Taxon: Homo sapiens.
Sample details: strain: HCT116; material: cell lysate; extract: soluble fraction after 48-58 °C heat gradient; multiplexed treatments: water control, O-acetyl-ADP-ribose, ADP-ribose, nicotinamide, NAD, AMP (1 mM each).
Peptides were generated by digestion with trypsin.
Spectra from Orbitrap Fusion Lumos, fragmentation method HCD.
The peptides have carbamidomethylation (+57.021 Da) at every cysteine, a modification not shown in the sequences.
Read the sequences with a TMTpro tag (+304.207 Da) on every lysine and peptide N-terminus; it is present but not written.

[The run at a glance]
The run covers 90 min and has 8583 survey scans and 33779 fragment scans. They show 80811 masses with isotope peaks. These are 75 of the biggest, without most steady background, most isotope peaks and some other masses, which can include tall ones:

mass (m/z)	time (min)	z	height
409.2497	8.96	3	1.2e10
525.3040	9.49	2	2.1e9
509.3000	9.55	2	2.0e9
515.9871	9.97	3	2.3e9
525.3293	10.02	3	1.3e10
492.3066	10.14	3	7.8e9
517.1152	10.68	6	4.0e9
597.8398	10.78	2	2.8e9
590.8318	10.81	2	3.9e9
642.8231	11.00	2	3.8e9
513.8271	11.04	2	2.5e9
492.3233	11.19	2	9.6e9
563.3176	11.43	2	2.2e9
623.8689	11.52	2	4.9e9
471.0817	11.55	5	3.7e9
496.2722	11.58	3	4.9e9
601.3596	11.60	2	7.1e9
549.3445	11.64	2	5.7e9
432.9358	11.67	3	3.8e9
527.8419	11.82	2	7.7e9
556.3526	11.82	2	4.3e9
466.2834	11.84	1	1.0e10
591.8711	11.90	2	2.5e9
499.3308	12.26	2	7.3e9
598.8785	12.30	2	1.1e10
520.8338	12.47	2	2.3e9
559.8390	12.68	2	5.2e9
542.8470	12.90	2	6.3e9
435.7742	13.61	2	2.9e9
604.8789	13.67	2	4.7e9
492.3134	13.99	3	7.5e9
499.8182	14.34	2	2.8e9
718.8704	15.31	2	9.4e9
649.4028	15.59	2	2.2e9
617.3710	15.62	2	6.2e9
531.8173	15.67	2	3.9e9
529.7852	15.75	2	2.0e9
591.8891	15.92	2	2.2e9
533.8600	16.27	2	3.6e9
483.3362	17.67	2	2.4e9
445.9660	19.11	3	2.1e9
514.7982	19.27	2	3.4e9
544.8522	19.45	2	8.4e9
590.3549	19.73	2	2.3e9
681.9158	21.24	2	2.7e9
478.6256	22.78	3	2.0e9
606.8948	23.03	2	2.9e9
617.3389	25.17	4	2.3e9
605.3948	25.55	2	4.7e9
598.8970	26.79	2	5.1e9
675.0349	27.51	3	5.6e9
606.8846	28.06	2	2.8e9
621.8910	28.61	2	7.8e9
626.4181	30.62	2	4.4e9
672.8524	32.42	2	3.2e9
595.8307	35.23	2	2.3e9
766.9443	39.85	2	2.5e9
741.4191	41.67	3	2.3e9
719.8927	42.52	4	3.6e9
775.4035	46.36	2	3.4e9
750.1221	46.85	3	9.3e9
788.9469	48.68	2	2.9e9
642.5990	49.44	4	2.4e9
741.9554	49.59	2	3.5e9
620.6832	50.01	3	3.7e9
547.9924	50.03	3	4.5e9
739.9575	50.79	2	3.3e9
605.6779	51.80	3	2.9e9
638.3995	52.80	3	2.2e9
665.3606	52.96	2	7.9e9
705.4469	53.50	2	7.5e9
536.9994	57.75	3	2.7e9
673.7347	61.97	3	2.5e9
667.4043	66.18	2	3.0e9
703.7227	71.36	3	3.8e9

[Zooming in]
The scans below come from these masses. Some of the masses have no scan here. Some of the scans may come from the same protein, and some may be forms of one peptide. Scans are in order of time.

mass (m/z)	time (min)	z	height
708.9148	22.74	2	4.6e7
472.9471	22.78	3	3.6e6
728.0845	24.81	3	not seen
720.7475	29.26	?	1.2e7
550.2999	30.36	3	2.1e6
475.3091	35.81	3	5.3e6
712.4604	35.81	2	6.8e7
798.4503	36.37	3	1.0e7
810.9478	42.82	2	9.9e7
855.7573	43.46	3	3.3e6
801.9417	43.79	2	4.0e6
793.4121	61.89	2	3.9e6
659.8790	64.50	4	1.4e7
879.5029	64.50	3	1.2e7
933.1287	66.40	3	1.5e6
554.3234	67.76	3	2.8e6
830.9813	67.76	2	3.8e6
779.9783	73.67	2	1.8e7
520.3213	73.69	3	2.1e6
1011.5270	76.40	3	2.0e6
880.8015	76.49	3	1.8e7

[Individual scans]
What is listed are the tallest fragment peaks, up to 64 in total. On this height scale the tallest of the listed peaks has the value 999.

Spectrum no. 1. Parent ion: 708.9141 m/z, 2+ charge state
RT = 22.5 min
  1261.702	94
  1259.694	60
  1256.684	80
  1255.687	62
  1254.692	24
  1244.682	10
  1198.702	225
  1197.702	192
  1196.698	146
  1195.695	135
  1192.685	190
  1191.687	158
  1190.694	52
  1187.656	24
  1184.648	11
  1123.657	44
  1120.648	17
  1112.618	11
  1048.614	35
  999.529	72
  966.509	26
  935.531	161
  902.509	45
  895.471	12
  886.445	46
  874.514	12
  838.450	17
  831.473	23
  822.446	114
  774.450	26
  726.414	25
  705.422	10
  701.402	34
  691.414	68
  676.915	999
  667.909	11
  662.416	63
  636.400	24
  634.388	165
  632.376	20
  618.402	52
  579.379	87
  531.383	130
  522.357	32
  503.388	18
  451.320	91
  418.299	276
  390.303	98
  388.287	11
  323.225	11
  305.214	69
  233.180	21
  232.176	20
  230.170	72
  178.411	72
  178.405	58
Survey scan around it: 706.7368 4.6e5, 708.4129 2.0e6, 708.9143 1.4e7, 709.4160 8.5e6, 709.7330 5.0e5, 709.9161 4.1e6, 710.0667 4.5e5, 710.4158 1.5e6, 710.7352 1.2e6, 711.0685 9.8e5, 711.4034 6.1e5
Matched peaks:
y1 +K 451.320
y2 +A 522.357
y3 +G 579.379
y4 +M[Oxidation] 726.414
y5 +C 886.445
y6 +I 999.529
b1 +I 418.299
b2 +I 531.383
b3 +C 691.414
b4 +M[Oxidation] 838.450
b5 +G 895.471
b6 +A 966.509
y4-CH4SO 662.416
y5-CH4SO 822.446
y6-CH4SO 935.531
b4-CH4SO 774.450
b5-CH4SO 831.473
b6-CH4SO 902.509
a1 390.303
a2 503.388
p-CH4SO 2+ 676.915
intact tag 305.214
Rank 1: IICM[Oxidation]GAK, probability 0.99

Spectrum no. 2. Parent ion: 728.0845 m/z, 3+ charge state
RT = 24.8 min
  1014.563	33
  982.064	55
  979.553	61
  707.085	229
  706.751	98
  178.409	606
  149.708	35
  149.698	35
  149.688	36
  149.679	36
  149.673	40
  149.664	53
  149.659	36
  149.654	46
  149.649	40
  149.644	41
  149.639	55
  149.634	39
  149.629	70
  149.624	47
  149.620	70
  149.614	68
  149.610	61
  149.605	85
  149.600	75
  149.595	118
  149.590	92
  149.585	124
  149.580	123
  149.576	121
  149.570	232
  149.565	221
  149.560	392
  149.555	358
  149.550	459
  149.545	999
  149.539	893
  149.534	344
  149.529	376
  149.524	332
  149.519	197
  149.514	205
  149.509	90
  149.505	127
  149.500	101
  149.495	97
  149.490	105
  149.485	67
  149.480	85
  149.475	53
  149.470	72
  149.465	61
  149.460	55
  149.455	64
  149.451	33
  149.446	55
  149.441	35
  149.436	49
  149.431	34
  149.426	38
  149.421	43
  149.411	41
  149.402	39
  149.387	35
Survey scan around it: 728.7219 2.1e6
Matched peaks: none
Rank 1: unassigned

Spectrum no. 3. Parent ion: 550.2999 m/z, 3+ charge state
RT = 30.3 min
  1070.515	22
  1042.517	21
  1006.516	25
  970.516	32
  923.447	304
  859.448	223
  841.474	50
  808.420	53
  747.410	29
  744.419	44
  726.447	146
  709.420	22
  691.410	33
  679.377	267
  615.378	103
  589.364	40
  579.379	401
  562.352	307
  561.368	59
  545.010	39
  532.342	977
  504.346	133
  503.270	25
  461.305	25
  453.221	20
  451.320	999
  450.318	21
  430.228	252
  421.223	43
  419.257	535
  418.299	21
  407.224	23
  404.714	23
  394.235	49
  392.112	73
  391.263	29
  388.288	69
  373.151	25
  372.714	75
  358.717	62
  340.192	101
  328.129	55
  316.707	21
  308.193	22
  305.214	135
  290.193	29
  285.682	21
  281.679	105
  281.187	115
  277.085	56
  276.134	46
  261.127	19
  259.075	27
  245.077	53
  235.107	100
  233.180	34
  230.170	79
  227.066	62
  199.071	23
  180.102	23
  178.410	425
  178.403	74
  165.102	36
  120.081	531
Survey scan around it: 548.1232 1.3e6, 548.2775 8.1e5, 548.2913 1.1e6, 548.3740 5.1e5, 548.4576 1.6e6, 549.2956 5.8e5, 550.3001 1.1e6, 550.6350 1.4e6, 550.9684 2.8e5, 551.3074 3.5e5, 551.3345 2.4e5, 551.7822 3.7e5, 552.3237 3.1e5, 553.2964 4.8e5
Matched peaks:
y1 +K 451.320
y2 +Q 579.379
y2 2+ 290.193
y3 +F 726.447
y4 +D 841.474
y5 +E 970.516
b1 +N 419.257
b2 +L 532.342
b3 +M[Oxidation] 679.377
b4 +E 808.420
b5 +D 923.447
b6 +F 1070.515
y2-H2O 561.368
y2-NH3 562.352
y2-NH3 2+ 281.679
y3-NH3 709.420
b3-CH4SO 615.378
b4-CH4SO 744.419
b5-CH4SO 859.448
b6-CH4SO 1006.516
a1 391.263
a2 504.346
a6 1042.517
internal ED-H2O 227.066
internal ED 245.077
internal M[Oxidation]E-H2O 259.075
internal LM[Oxidation] 261.127
internal FQ 276.134
internal M[Oxidation]E 277.085
internal M[Oxidation]ED 392.112
Imm-F 120.081
intact tag 305.214
Rank 1: NLM[Oxidation]EDFQK, probability 0.99

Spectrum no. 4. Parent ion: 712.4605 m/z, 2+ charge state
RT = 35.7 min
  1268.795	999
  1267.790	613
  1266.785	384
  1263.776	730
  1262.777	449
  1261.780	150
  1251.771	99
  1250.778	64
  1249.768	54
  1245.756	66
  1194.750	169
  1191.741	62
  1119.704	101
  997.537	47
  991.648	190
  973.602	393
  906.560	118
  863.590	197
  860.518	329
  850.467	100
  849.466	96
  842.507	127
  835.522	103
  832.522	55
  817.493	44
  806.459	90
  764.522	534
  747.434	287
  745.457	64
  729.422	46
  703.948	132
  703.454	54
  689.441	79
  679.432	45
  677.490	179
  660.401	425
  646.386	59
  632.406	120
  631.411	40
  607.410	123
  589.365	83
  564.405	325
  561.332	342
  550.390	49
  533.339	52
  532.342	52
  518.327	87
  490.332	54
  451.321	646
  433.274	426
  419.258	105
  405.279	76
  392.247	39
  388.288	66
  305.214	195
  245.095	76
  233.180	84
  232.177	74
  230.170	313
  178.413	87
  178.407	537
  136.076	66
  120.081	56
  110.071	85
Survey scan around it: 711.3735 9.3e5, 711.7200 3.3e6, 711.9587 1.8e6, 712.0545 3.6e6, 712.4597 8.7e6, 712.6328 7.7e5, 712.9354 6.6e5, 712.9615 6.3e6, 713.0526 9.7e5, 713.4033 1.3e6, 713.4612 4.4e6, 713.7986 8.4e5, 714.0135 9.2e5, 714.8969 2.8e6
Matched peaks:
y1 +K 451.321
y2 +L 564.405
y3 +L 677.490
y4 +S 764.522
y5 +V 863.590
y6 +Q 991.648
b1 +Q 433.274
b2 +Q 561.332
b3 +V 660.401
b4 +S 747.434
b5 +L 860.518
b6 +L 973.602
b4-H2O 729.422
b5-H2O 842.507
a1 405.279
a2 533.339
a3 632.406
a5 832.522
p-H2O 2+ 703.454
p-NH3 2+ 703.948
intact tag 305.214
Rank 1: QQVSLLK, probability 0.98

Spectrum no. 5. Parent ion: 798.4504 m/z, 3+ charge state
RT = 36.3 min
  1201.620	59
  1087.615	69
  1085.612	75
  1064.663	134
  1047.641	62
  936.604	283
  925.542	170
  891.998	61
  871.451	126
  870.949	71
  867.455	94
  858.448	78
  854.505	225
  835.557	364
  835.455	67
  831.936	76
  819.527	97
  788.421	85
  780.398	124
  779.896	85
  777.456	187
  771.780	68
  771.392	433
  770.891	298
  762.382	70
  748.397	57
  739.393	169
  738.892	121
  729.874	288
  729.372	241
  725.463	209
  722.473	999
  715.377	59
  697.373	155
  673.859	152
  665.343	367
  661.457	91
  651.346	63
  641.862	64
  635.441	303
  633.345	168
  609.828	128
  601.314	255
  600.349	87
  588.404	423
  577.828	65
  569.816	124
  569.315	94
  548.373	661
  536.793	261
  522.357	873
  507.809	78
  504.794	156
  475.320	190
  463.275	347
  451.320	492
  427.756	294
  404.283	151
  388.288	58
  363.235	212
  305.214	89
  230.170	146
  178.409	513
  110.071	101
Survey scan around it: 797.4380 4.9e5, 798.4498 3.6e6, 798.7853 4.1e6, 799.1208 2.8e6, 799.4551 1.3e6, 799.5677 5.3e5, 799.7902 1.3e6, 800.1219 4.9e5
Matched peaks:
y1 +K 451.320
y2 +A 522.357
y3 +I 635.441
y4 +S 722.473
y5 +I 835.557
y6 +T 936.604
y7 +Q 1064.663
b1 +V 404.283
b2 +A 475.320
b3 +I 588.404
b4 +H 725.463
b4 2+ 363.235
b5 +E 854.505
b5 2+ 427.756
b6 +A 925.542
b6 2+ 463.275
b7 2+ +M[Oxidation] 536.793
b8 +E 1201.620
b8 2+ 601.314
b9 2+ +Q 665.343
b10 2+ +Q 729.372
b11 2+ +T 779.896
y7-NH3 1047.641
b11-H2O 2+ 770.891
b13-H2O 2+ 870.949
Imm-H 110.071
intact tag 305.214
b10 2+ isotope 729.874
b11-H2O 2+ isotope 771.392
b11 2+ isotope 780.398
b13-H2O 2+ isotope 871.451
Rank 1: VAIHEAM[Oxidation]EQQTISIAK, probability 0.99

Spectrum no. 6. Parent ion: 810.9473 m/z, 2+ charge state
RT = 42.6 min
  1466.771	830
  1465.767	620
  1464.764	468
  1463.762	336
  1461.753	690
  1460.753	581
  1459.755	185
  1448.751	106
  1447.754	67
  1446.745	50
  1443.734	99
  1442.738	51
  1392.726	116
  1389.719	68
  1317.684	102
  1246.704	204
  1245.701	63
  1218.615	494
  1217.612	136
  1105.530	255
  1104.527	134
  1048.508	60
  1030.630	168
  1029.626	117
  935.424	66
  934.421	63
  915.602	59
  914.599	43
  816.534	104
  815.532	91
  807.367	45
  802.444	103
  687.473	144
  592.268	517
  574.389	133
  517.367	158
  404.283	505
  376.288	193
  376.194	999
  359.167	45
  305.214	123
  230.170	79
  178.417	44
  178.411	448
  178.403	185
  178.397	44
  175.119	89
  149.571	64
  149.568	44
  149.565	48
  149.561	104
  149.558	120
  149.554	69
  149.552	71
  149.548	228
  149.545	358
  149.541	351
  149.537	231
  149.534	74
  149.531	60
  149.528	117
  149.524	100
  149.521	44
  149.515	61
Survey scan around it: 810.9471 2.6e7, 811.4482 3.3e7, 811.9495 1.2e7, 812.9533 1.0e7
Matched peaks:
y1 +R 175.119
y4 +GSG 376.194
y6 +TD 592.268
y9 +QVD 934.421
y11 +GI 1104.527
y12 +L 1217.612
b1 +V 404.283
b2 +L 517.367
b3 +G 574.389
b4 +I 687.473
b5 +Q 815.532
b6 +V 914.599
b7 +D 1029.626
b9 +TD 1245.701
y4-NH3 359.167
a1 376.288
intact tag 305.214
y9 isotope 935.424
Rank 1: VLGIQVDTDGSGR, probability 0.99

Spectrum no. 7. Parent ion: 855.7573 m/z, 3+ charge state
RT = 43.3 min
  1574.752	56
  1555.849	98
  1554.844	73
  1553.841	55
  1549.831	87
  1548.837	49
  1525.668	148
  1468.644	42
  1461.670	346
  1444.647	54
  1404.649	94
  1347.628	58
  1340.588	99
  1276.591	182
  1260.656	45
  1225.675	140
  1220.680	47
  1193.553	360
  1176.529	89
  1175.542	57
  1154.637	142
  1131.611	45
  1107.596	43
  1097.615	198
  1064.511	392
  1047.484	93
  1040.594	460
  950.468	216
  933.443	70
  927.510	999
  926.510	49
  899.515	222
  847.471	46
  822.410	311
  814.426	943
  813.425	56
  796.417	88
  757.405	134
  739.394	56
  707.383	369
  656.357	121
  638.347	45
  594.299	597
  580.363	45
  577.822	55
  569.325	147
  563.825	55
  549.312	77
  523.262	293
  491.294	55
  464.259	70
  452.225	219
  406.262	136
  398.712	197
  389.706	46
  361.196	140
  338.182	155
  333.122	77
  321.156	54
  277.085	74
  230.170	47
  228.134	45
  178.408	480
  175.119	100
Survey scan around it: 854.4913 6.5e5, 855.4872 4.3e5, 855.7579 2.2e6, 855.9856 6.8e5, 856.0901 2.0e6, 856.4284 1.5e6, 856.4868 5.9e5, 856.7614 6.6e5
Matched peaks:
y1 +R 175.119
y2 +Y 338.182
y3 +N 452.225
y4 +A 523.262
y5 +A 594.299
y6 +I 707.383
y7 +D 822.410
y8 +Q 950.468
y9 +N 1064.511
y10 +E 1193.553
y11 +M[Oxidation] 1340.588
y13 +GA 1468.644
y14 +G 1525.668
b1 +T 406.262
b2 +Y 569.325
b3 +S 656.357
b4 +T 757.405
b5 +G 814.426
b6 +L 927.510
b7 +L 1040.594
b8 +G 1097.615
b9 +G 1154.637
b10 +A 1225.675
y2-NH3 321.156
y8-NH3 933.443
y9-NH3 1047.484
y10-H2O 1175.542
y10-NH3 1176.529
y11-CH4SO 1276.591
y12-CH4SO 1347.628
y13-CH4SO 1404.649
y14-CH4SO 1461.670
y15-CH4SO 1574.752
b3-H2O 638.347
b4-H2O 739.394
b5-H2O 796.417
a6 899.515
internal LGG 228.134
internal M[Oxidation]E 277.085
internal GGAM[Oxidation] 333.122
Rank 1: TYSTGLLGGAM[Oxidation]ENQDIAANYR, probability 0.99

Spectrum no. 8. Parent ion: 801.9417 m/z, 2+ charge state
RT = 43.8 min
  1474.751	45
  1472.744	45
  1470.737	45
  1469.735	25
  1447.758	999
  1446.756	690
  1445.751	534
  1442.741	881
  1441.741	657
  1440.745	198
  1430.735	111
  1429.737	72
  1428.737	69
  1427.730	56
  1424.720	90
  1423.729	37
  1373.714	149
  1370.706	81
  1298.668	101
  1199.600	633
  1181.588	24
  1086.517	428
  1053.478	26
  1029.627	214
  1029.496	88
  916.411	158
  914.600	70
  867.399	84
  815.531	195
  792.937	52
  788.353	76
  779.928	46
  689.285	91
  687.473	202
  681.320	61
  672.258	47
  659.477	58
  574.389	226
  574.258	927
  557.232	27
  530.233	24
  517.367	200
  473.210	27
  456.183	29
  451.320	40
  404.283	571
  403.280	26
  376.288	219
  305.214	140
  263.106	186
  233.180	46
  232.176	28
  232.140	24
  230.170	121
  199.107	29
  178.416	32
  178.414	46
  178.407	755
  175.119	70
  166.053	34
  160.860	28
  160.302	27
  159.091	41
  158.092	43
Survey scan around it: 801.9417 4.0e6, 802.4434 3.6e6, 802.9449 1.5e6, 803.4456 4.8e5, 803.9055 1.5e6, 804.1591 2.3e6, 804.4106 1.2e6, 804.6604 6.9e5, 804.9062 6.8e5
Against scan 6, this peptide measures about 18.01 Da lighter. Shared peaks include that scan's b1, b2, b3, b4, b5, b6, b7 and y1. Shifted by that mass: scan 6's y6 to 574.258, y9 to 916.411, y11 to 1086.517, y12 to 1199.600.
Matched peaks:
y1 +R 175.119
y2 +G 232.140
y5 +D[Dehydrated]GS 473.210
y6 +T 574.258
y7 +D 689.285
y8 +V 788.353
y9 +Q 916.411
y10 +I 1029.496
y11 +G 1086.517
y12 +L 1199.600
b1 +V 404.283
b2 +L 517.367
b3 +G 574.389
b4 +I 687.473
b5 +Q 815.531
b6 +V 914.600
b7 +D 1029.627
y1-NH3 158.092
y5-NH3 456.183
y6-NH3 557.232
y7-NH3 672.258
y12-H2O 1181.588
a1 376.288
a4 659.477
p-H2O 2+ 792.937
intact tag 305.214
Rank 1: VLGIQVDTD[Dehydrated]GSGR, probability 0.55 or VLGIQVDTDGS[Dehydrated]GR, probability 0.30

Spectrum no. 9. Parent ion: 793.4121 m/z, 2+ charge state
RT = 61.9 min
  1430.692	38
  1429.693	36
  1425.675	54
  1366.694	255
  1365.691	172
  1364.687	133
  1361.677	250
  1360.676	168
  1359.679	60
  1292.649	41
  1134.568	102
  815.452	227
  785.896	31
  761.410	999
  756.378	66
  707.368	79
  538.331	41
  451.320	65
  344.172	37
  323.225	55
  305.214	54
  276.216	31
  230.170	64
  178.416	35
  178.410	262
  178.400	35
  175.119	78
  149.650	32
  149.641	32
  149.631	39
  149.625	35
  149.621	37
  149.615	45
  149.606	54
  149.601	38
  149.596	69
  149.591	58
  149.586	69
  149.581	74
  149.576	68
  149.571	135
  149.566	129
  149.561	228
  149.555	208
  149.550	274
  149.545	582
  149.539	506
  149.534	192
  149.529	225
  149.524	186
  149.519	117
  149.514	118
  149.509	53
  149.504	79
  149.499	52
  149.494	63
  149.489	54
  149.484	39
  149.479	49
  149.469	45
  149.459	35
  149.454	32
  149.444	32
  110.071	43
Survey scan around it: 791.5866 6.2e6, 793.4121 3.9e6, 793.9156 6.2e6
Matched peaks:
y1 +R 175.119
y6 815.452
y9 +GFD 1134.568
y2-NH3 344.172
b4-CH4SO 707.368
p-CH4SO 2+ 761.410
intact tag 305.214
Rank 1: M[Oxidation]GFDLQNVWR, probability 0.90

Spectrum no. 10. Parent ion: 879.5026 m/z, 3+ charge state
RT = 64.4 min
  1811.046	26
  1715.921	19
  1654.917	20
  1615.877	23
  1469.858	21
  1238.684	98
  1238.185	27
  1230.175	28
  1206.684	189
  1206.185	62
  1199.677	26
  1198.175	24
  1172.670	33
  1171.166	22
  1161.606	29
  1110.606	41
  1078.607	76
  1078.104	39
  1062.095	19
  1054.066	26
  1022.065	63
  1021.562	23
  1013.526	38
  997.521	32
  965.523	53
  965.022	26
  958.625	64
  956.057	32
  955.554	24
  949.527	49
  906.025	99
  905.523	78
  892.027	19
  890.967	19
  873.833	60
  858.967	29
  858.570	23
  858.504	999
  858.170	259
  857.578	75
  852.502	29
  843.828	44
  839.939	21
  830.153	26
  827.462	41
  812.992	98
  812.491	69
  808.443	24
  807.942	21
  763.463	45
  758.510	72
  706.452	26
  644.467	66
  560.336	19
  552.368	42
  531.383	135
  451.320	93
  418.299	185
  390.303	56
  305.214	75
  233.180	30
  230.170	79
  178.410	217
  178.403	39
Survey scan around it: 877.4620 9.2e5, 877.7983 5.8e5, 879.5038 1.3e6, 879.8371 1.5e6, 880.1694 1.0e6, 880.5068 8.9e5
Matched peaks:
y1 +K 451.320
y2 +T 552.368
y4 +QM[Oxidation] 827.462
y6 +AD 1013.526
y12 2+ 839.939
b1 +L 418.299
b2 +L 531.383
b3 +L 644.467
b4 +N 758.510
b5 +V 857.578
b6 +T 958.625
b10 2+ 706.452
b12 2+ +PD 812.491
b14 2+ +AD 905.523
y4-CH4SO 763.463
y6-CH4SO 949.527
y8-CH4SO 1161.606
y12-CH4SO 2+ 807.942
y13-CH4SO 1715.921
a1 390.303
p-CH4SO 3+ 858.170
p-NH3 3+ 873.833
intact tag 305.214
y12-CH4SO 2+ isotope 808.443
b12 2+ isotope 812.992
b14 2+ isotope 906.025
Rank 1: LLLNVTPTVRPDADQM[Oxidation]TK, probability 0.99

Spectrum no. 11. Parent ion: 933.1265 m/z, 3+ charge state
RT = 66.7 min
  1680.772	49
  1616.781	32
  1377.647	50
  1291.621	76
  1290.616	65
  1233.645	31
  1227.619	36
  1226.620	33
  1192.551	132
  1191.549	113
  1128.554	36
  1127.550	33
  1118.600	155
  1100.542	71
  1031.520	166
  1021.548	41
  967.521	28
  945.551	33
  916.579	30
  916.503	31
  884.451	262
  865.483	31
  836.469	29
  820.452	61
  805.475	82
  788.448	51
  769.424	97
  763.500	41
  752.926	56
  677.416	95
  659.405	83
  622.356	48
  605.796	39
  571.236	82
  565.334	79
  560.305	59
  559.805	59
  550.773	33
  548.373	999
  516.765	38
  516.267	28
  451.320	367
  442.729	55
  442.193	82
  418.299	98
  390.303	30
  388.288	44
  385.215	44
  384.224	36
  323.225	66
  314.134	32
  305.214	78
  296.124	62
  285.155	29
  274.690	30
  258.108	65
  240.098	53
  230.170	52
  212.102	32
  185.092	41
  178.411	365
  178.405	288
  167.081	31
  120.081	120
Matched peaks:
y1 +K 451.320
y2 +P 548.373
y2 2+ 274.690
y3 +E 677.416
y4 +Q 805.475
y6 +SE 1021.548
y7 +P 1118.600
y7 2+ 559.805
b1 +I 418.299
b2 +M[Oxidation] 565.334
b3 +G 622.356
b4 +F 769.424
b5 +D 884.451
b6 +F 1031.520
b7 +C 1191.549
b8 +V 1290.616
b9 +S 1377.647
y3-H2O 659.405
y4-NH3 788.448
y5-H2O 916.503
b5-CH4SO 820.452
b6-CH4SO 967.521
b7-CH4SO 1127.550
b8-CH4SO 1226.620
a1 390.303
internal PS-H2O 167.081
internal PS 185.092
internal NP 212.102
internal EQ-H2O 240.098
internal EQ 258.108
internal PSE-H2O 296.124
internal PSE 314.134
internal PSEQ 442.193
internal PSEQE 571.236
Imm-F 120.081
intact tag 305.214
y7 2+ isotope 560.305
b7-CH4SO isotope 1128.554
b7 isotope 1192.551
b8-CH4SO isotope 1227.619
b8 isotope 1291.621
Rank 1: IM[Oxidation]GFDFCVSSTNPSEQEPK, probability 0.99

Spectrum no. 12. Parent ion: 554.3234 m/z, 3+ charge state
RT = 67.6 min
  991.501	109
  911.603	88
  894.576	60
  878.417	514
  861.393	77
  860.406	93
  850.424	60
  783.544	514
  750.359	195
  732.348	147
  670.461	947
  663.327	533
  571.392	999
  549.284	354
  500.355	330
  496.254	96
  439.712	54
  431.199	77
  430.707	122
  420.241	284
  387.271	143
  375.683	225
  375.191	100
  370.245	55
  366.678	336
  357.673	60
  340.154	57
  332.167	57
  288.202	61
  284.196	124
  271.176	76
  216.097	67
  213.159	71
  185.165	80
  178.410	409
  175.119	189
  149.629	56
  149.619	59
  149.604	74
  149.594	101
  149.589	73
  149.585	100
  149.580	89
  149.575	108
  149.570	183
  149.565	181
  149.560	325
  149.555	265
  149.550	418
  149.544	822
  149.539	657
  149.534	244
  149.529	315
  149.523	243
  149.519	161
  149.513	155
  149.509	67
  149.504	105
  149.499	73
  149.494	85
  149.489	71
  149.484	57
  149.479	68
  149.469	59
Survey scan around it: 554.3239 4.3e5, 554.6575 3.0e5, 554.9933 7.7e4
Matched peaks:
y1 +R 175.119
y2 +L 288.202
y3 +V 387.271
y4 +I 500.355
y5 +A 571.392
y6 +V 670.461
y7 +L 783.544
y8 +Q 911.603
b1 +D 420.241
b2 +E 549.284
b3 +N 663.327
b4 +S 750.359
b5 +Q 878.417
b6 +L 991.501
y2-NH3 271.176
y3-NH3 370.245
y8-NH3 894.576
b4-H2O 732.348
b5-H2O 860.406
b5-NH3 861.393
a5 850.424
internal LV-CO 185.165
internal LV 213.159
internal SQ 216.097
internal LVA 284.196
Rank 1: DENSQLVAIVLR, probability 0.99

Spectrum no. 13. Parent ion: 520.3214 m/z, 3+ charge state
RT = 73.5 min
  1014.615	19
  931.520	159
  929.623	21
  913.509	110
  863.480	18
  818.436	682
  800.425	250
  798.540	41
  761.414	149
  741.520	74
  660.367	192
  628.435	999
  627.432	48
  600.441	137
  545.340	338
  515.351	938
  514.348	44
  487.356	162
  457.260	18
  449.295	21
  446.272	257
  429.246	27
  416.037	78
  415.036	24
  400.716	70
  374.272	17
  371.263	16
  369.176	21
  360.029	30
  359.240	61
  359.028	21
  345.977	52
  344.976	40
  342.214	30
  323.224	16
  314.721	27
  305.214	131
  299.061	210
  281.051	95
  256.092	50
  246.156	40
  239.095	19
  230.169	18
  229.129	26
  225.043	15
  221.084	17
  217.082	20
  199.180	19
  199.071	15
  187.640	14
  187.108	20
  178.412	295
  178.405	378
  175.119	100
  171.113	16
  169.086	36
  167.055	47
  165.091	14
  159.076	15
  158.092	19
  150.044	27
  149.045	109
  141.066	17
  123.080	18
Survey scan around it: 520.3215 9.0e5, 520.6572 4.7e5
Matched peaks:
y1 +R 175.119
y2 +A 246.156
y3 +L 359.240
y4 +S 446.272
y5 +V 545.340
y6 +D 660.367
y7 +T 761.414
y8 +G 818.436
y9 +I 931.520
b2 +PL 515.351
b3 +L 628.435
b4 +I 741.520
b5 +G 798.540
b7 +TD 1014.615
y1-NH3 158.092
y2-NH3 229.129
y3-NH3 342.214
y4-NH3 429.246
y8-H2O 800.425
y8-H2O 2+ 400.716
y9-H2O 913.509
y9-H2O 2+ 457.260
a1 374.272
a2 487.356
a3 600.441
internal GT-H2O 141.066
internal GT 159.076
internal IG 171.113
internal VS 187.108
internal TD-H2O 199.071
internal TD 217.082
intact tag 305.214
Rank 1: PLLIGTDVSLAR, probability 0.99

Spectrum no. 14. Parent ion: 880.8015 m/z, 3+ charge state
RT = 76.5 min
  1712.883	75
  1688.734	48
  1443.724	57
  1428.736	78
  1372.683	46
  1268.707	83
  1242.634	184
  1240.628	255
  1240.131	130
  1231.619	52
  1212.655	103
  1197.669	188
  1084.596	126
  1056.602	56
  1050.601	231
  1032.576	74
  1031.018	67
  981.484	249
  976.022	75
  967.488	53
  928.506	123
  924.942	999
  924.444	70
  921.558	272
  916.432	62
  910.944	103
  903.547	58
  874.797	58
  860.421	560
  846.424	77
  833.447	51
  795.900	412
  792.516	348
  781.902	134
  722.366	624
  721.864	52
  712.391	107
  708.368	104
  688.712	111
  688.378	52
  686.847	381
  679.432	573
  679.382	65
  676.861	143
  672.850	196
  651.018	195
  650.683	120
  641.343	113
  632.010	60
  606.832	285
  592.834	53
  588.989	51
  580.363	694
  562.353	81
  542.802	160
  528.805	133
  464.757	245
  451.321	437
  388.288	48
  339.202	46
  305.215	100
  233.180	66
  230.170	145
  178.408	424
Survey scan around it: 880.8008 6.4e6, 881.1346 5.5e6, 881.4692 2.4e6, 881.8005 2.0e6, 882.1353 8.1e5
Matched peaks: none
Rank 1: unassigned

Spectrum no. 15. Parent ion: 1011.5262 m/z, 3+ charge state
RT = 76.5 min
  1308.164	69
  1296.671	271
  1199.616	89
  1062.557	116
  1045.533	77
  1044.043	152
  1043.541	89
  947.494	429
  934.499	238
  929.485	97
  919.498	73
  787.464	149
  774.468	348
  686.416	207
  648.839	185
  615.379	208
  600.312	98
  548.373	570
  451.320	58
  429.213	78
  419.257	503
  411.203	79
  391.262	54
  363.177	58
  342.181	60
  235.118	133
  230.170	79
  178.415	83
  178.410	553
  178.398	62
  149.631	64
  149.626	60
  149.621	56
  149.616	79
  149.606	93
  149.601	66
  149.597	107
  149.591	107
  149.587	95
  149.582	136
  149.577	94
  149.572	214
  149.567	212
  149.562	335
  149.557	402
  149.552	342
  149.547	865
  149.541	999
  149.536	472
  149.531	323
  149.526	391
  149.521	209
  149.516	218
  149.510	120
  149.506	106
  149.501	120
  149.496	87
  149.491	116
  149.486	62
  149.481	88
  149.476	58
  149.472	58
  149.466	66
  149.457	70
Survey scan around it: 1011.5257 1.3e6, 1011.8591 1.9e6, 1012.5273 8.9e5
Matched peaks:
y1 +K 451.320
y2 +P 548.373
y4 +PE 774.468
y5 +C 934.499
y6 +Q 1062.557
y7 +H 1199.616
y7 2+ 600.312
y8 +P 1296.671
y8 2+ 648.839
y15 2+ 1043.541
b1 +N 419.257
b3 +PV 615.379
b4 +A 686.416
b5 +T 787.464
b6 +C 947.494
y6-NH3 1045.533
b6-H2O 929.485
a1 391.262
a6 919.498
internal PPF 342.181
internal PHQ 363.177
internal PPFS 429.213
y15 2+ isotope 1044.043
Rank 1: NPVATCPPFSLFTPHQCPEPK, probability 0.99

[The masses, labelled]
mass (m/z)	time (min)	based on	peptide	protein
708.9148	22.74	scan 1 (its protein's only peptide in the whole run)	IICM[Oxidation]GAK	GGCT (rests on one peptide)
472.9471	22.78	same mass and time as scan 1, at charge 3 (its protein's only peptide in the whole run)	IICM[Oxidation]GAK	GGCT (rests on one peptide)
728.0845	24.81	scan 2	unassigned	-
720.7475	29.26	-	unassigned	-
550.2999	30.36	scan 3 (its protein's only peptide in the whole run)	NLM[Oxidation]EDFQK	VPS45 (rests on one peptide)
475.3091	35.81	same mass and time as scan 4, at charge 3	QQVSLLK	AIMP1
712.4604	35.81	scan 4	QQVSLLK	AIMP1
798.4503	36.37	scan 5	VAIHEAM[Oxidation]EQQTISIAK	MCM5
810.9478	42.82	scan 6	VLGIQVDTDGSGR	MCM5
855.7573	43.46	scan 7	TYSTGLLGGAM[Oxidation]ENQDIAANYR	DCAF1
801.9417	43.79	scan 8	VLGIQVDTD[Dehydrated]GSGR (site uncertain)	MCM5
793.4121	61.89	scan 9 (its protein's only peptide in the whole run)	M[Oxidation]GFDLQNVWR	MTMR4 (rests on one peptide)
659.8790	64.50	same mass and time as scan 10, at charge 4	LLLNVTPTVRPDADQM[Oxidation]TK	SCYL2
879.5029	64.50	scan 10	LLLNVTPTVRPDADQM[Oxidation]TK	SCYL2
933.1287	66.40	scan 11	IM[Oxidation]GFDFCVSSTNPSEQEPK	SCYL2
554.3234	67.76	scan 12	DENSQLVAIVLR	DCAF1
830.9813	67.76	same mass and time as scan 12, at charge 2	DENSQLVAIVLR	DCAF1
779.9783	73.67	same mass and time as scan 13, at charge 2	PLLIGTDVSLAR	DCAF1
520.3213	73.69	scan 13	PLLIGTDVSLAR	DCAF1
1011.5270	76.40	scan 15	NPVATCPPFSLFTPHQCPEPK	DCAF1
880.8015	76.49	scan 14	unassigned	-

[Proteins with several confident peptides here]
- Scans 5, 6 and 8: 2 peptides of DNA replication licensing factor MCM5 (MCM5, P33992). These scans cover residues 296-308 and 456-471 of its 734 residues.
- Scans 7, 12, 13 and 15: 4 peptides of DDB1- and CUL4-associated factor 1 (DCAF1, Q9Y4B6). These scans cover residues 145-177, 820-831 and 1021-1041 of its 1507 residues.
- Scans 10 and 11: 2 peptides of SCY1-like protein 2 (SCYL2, Q6P3W7). These scans cover residues 194-212 and 306-323 of its 929 residues.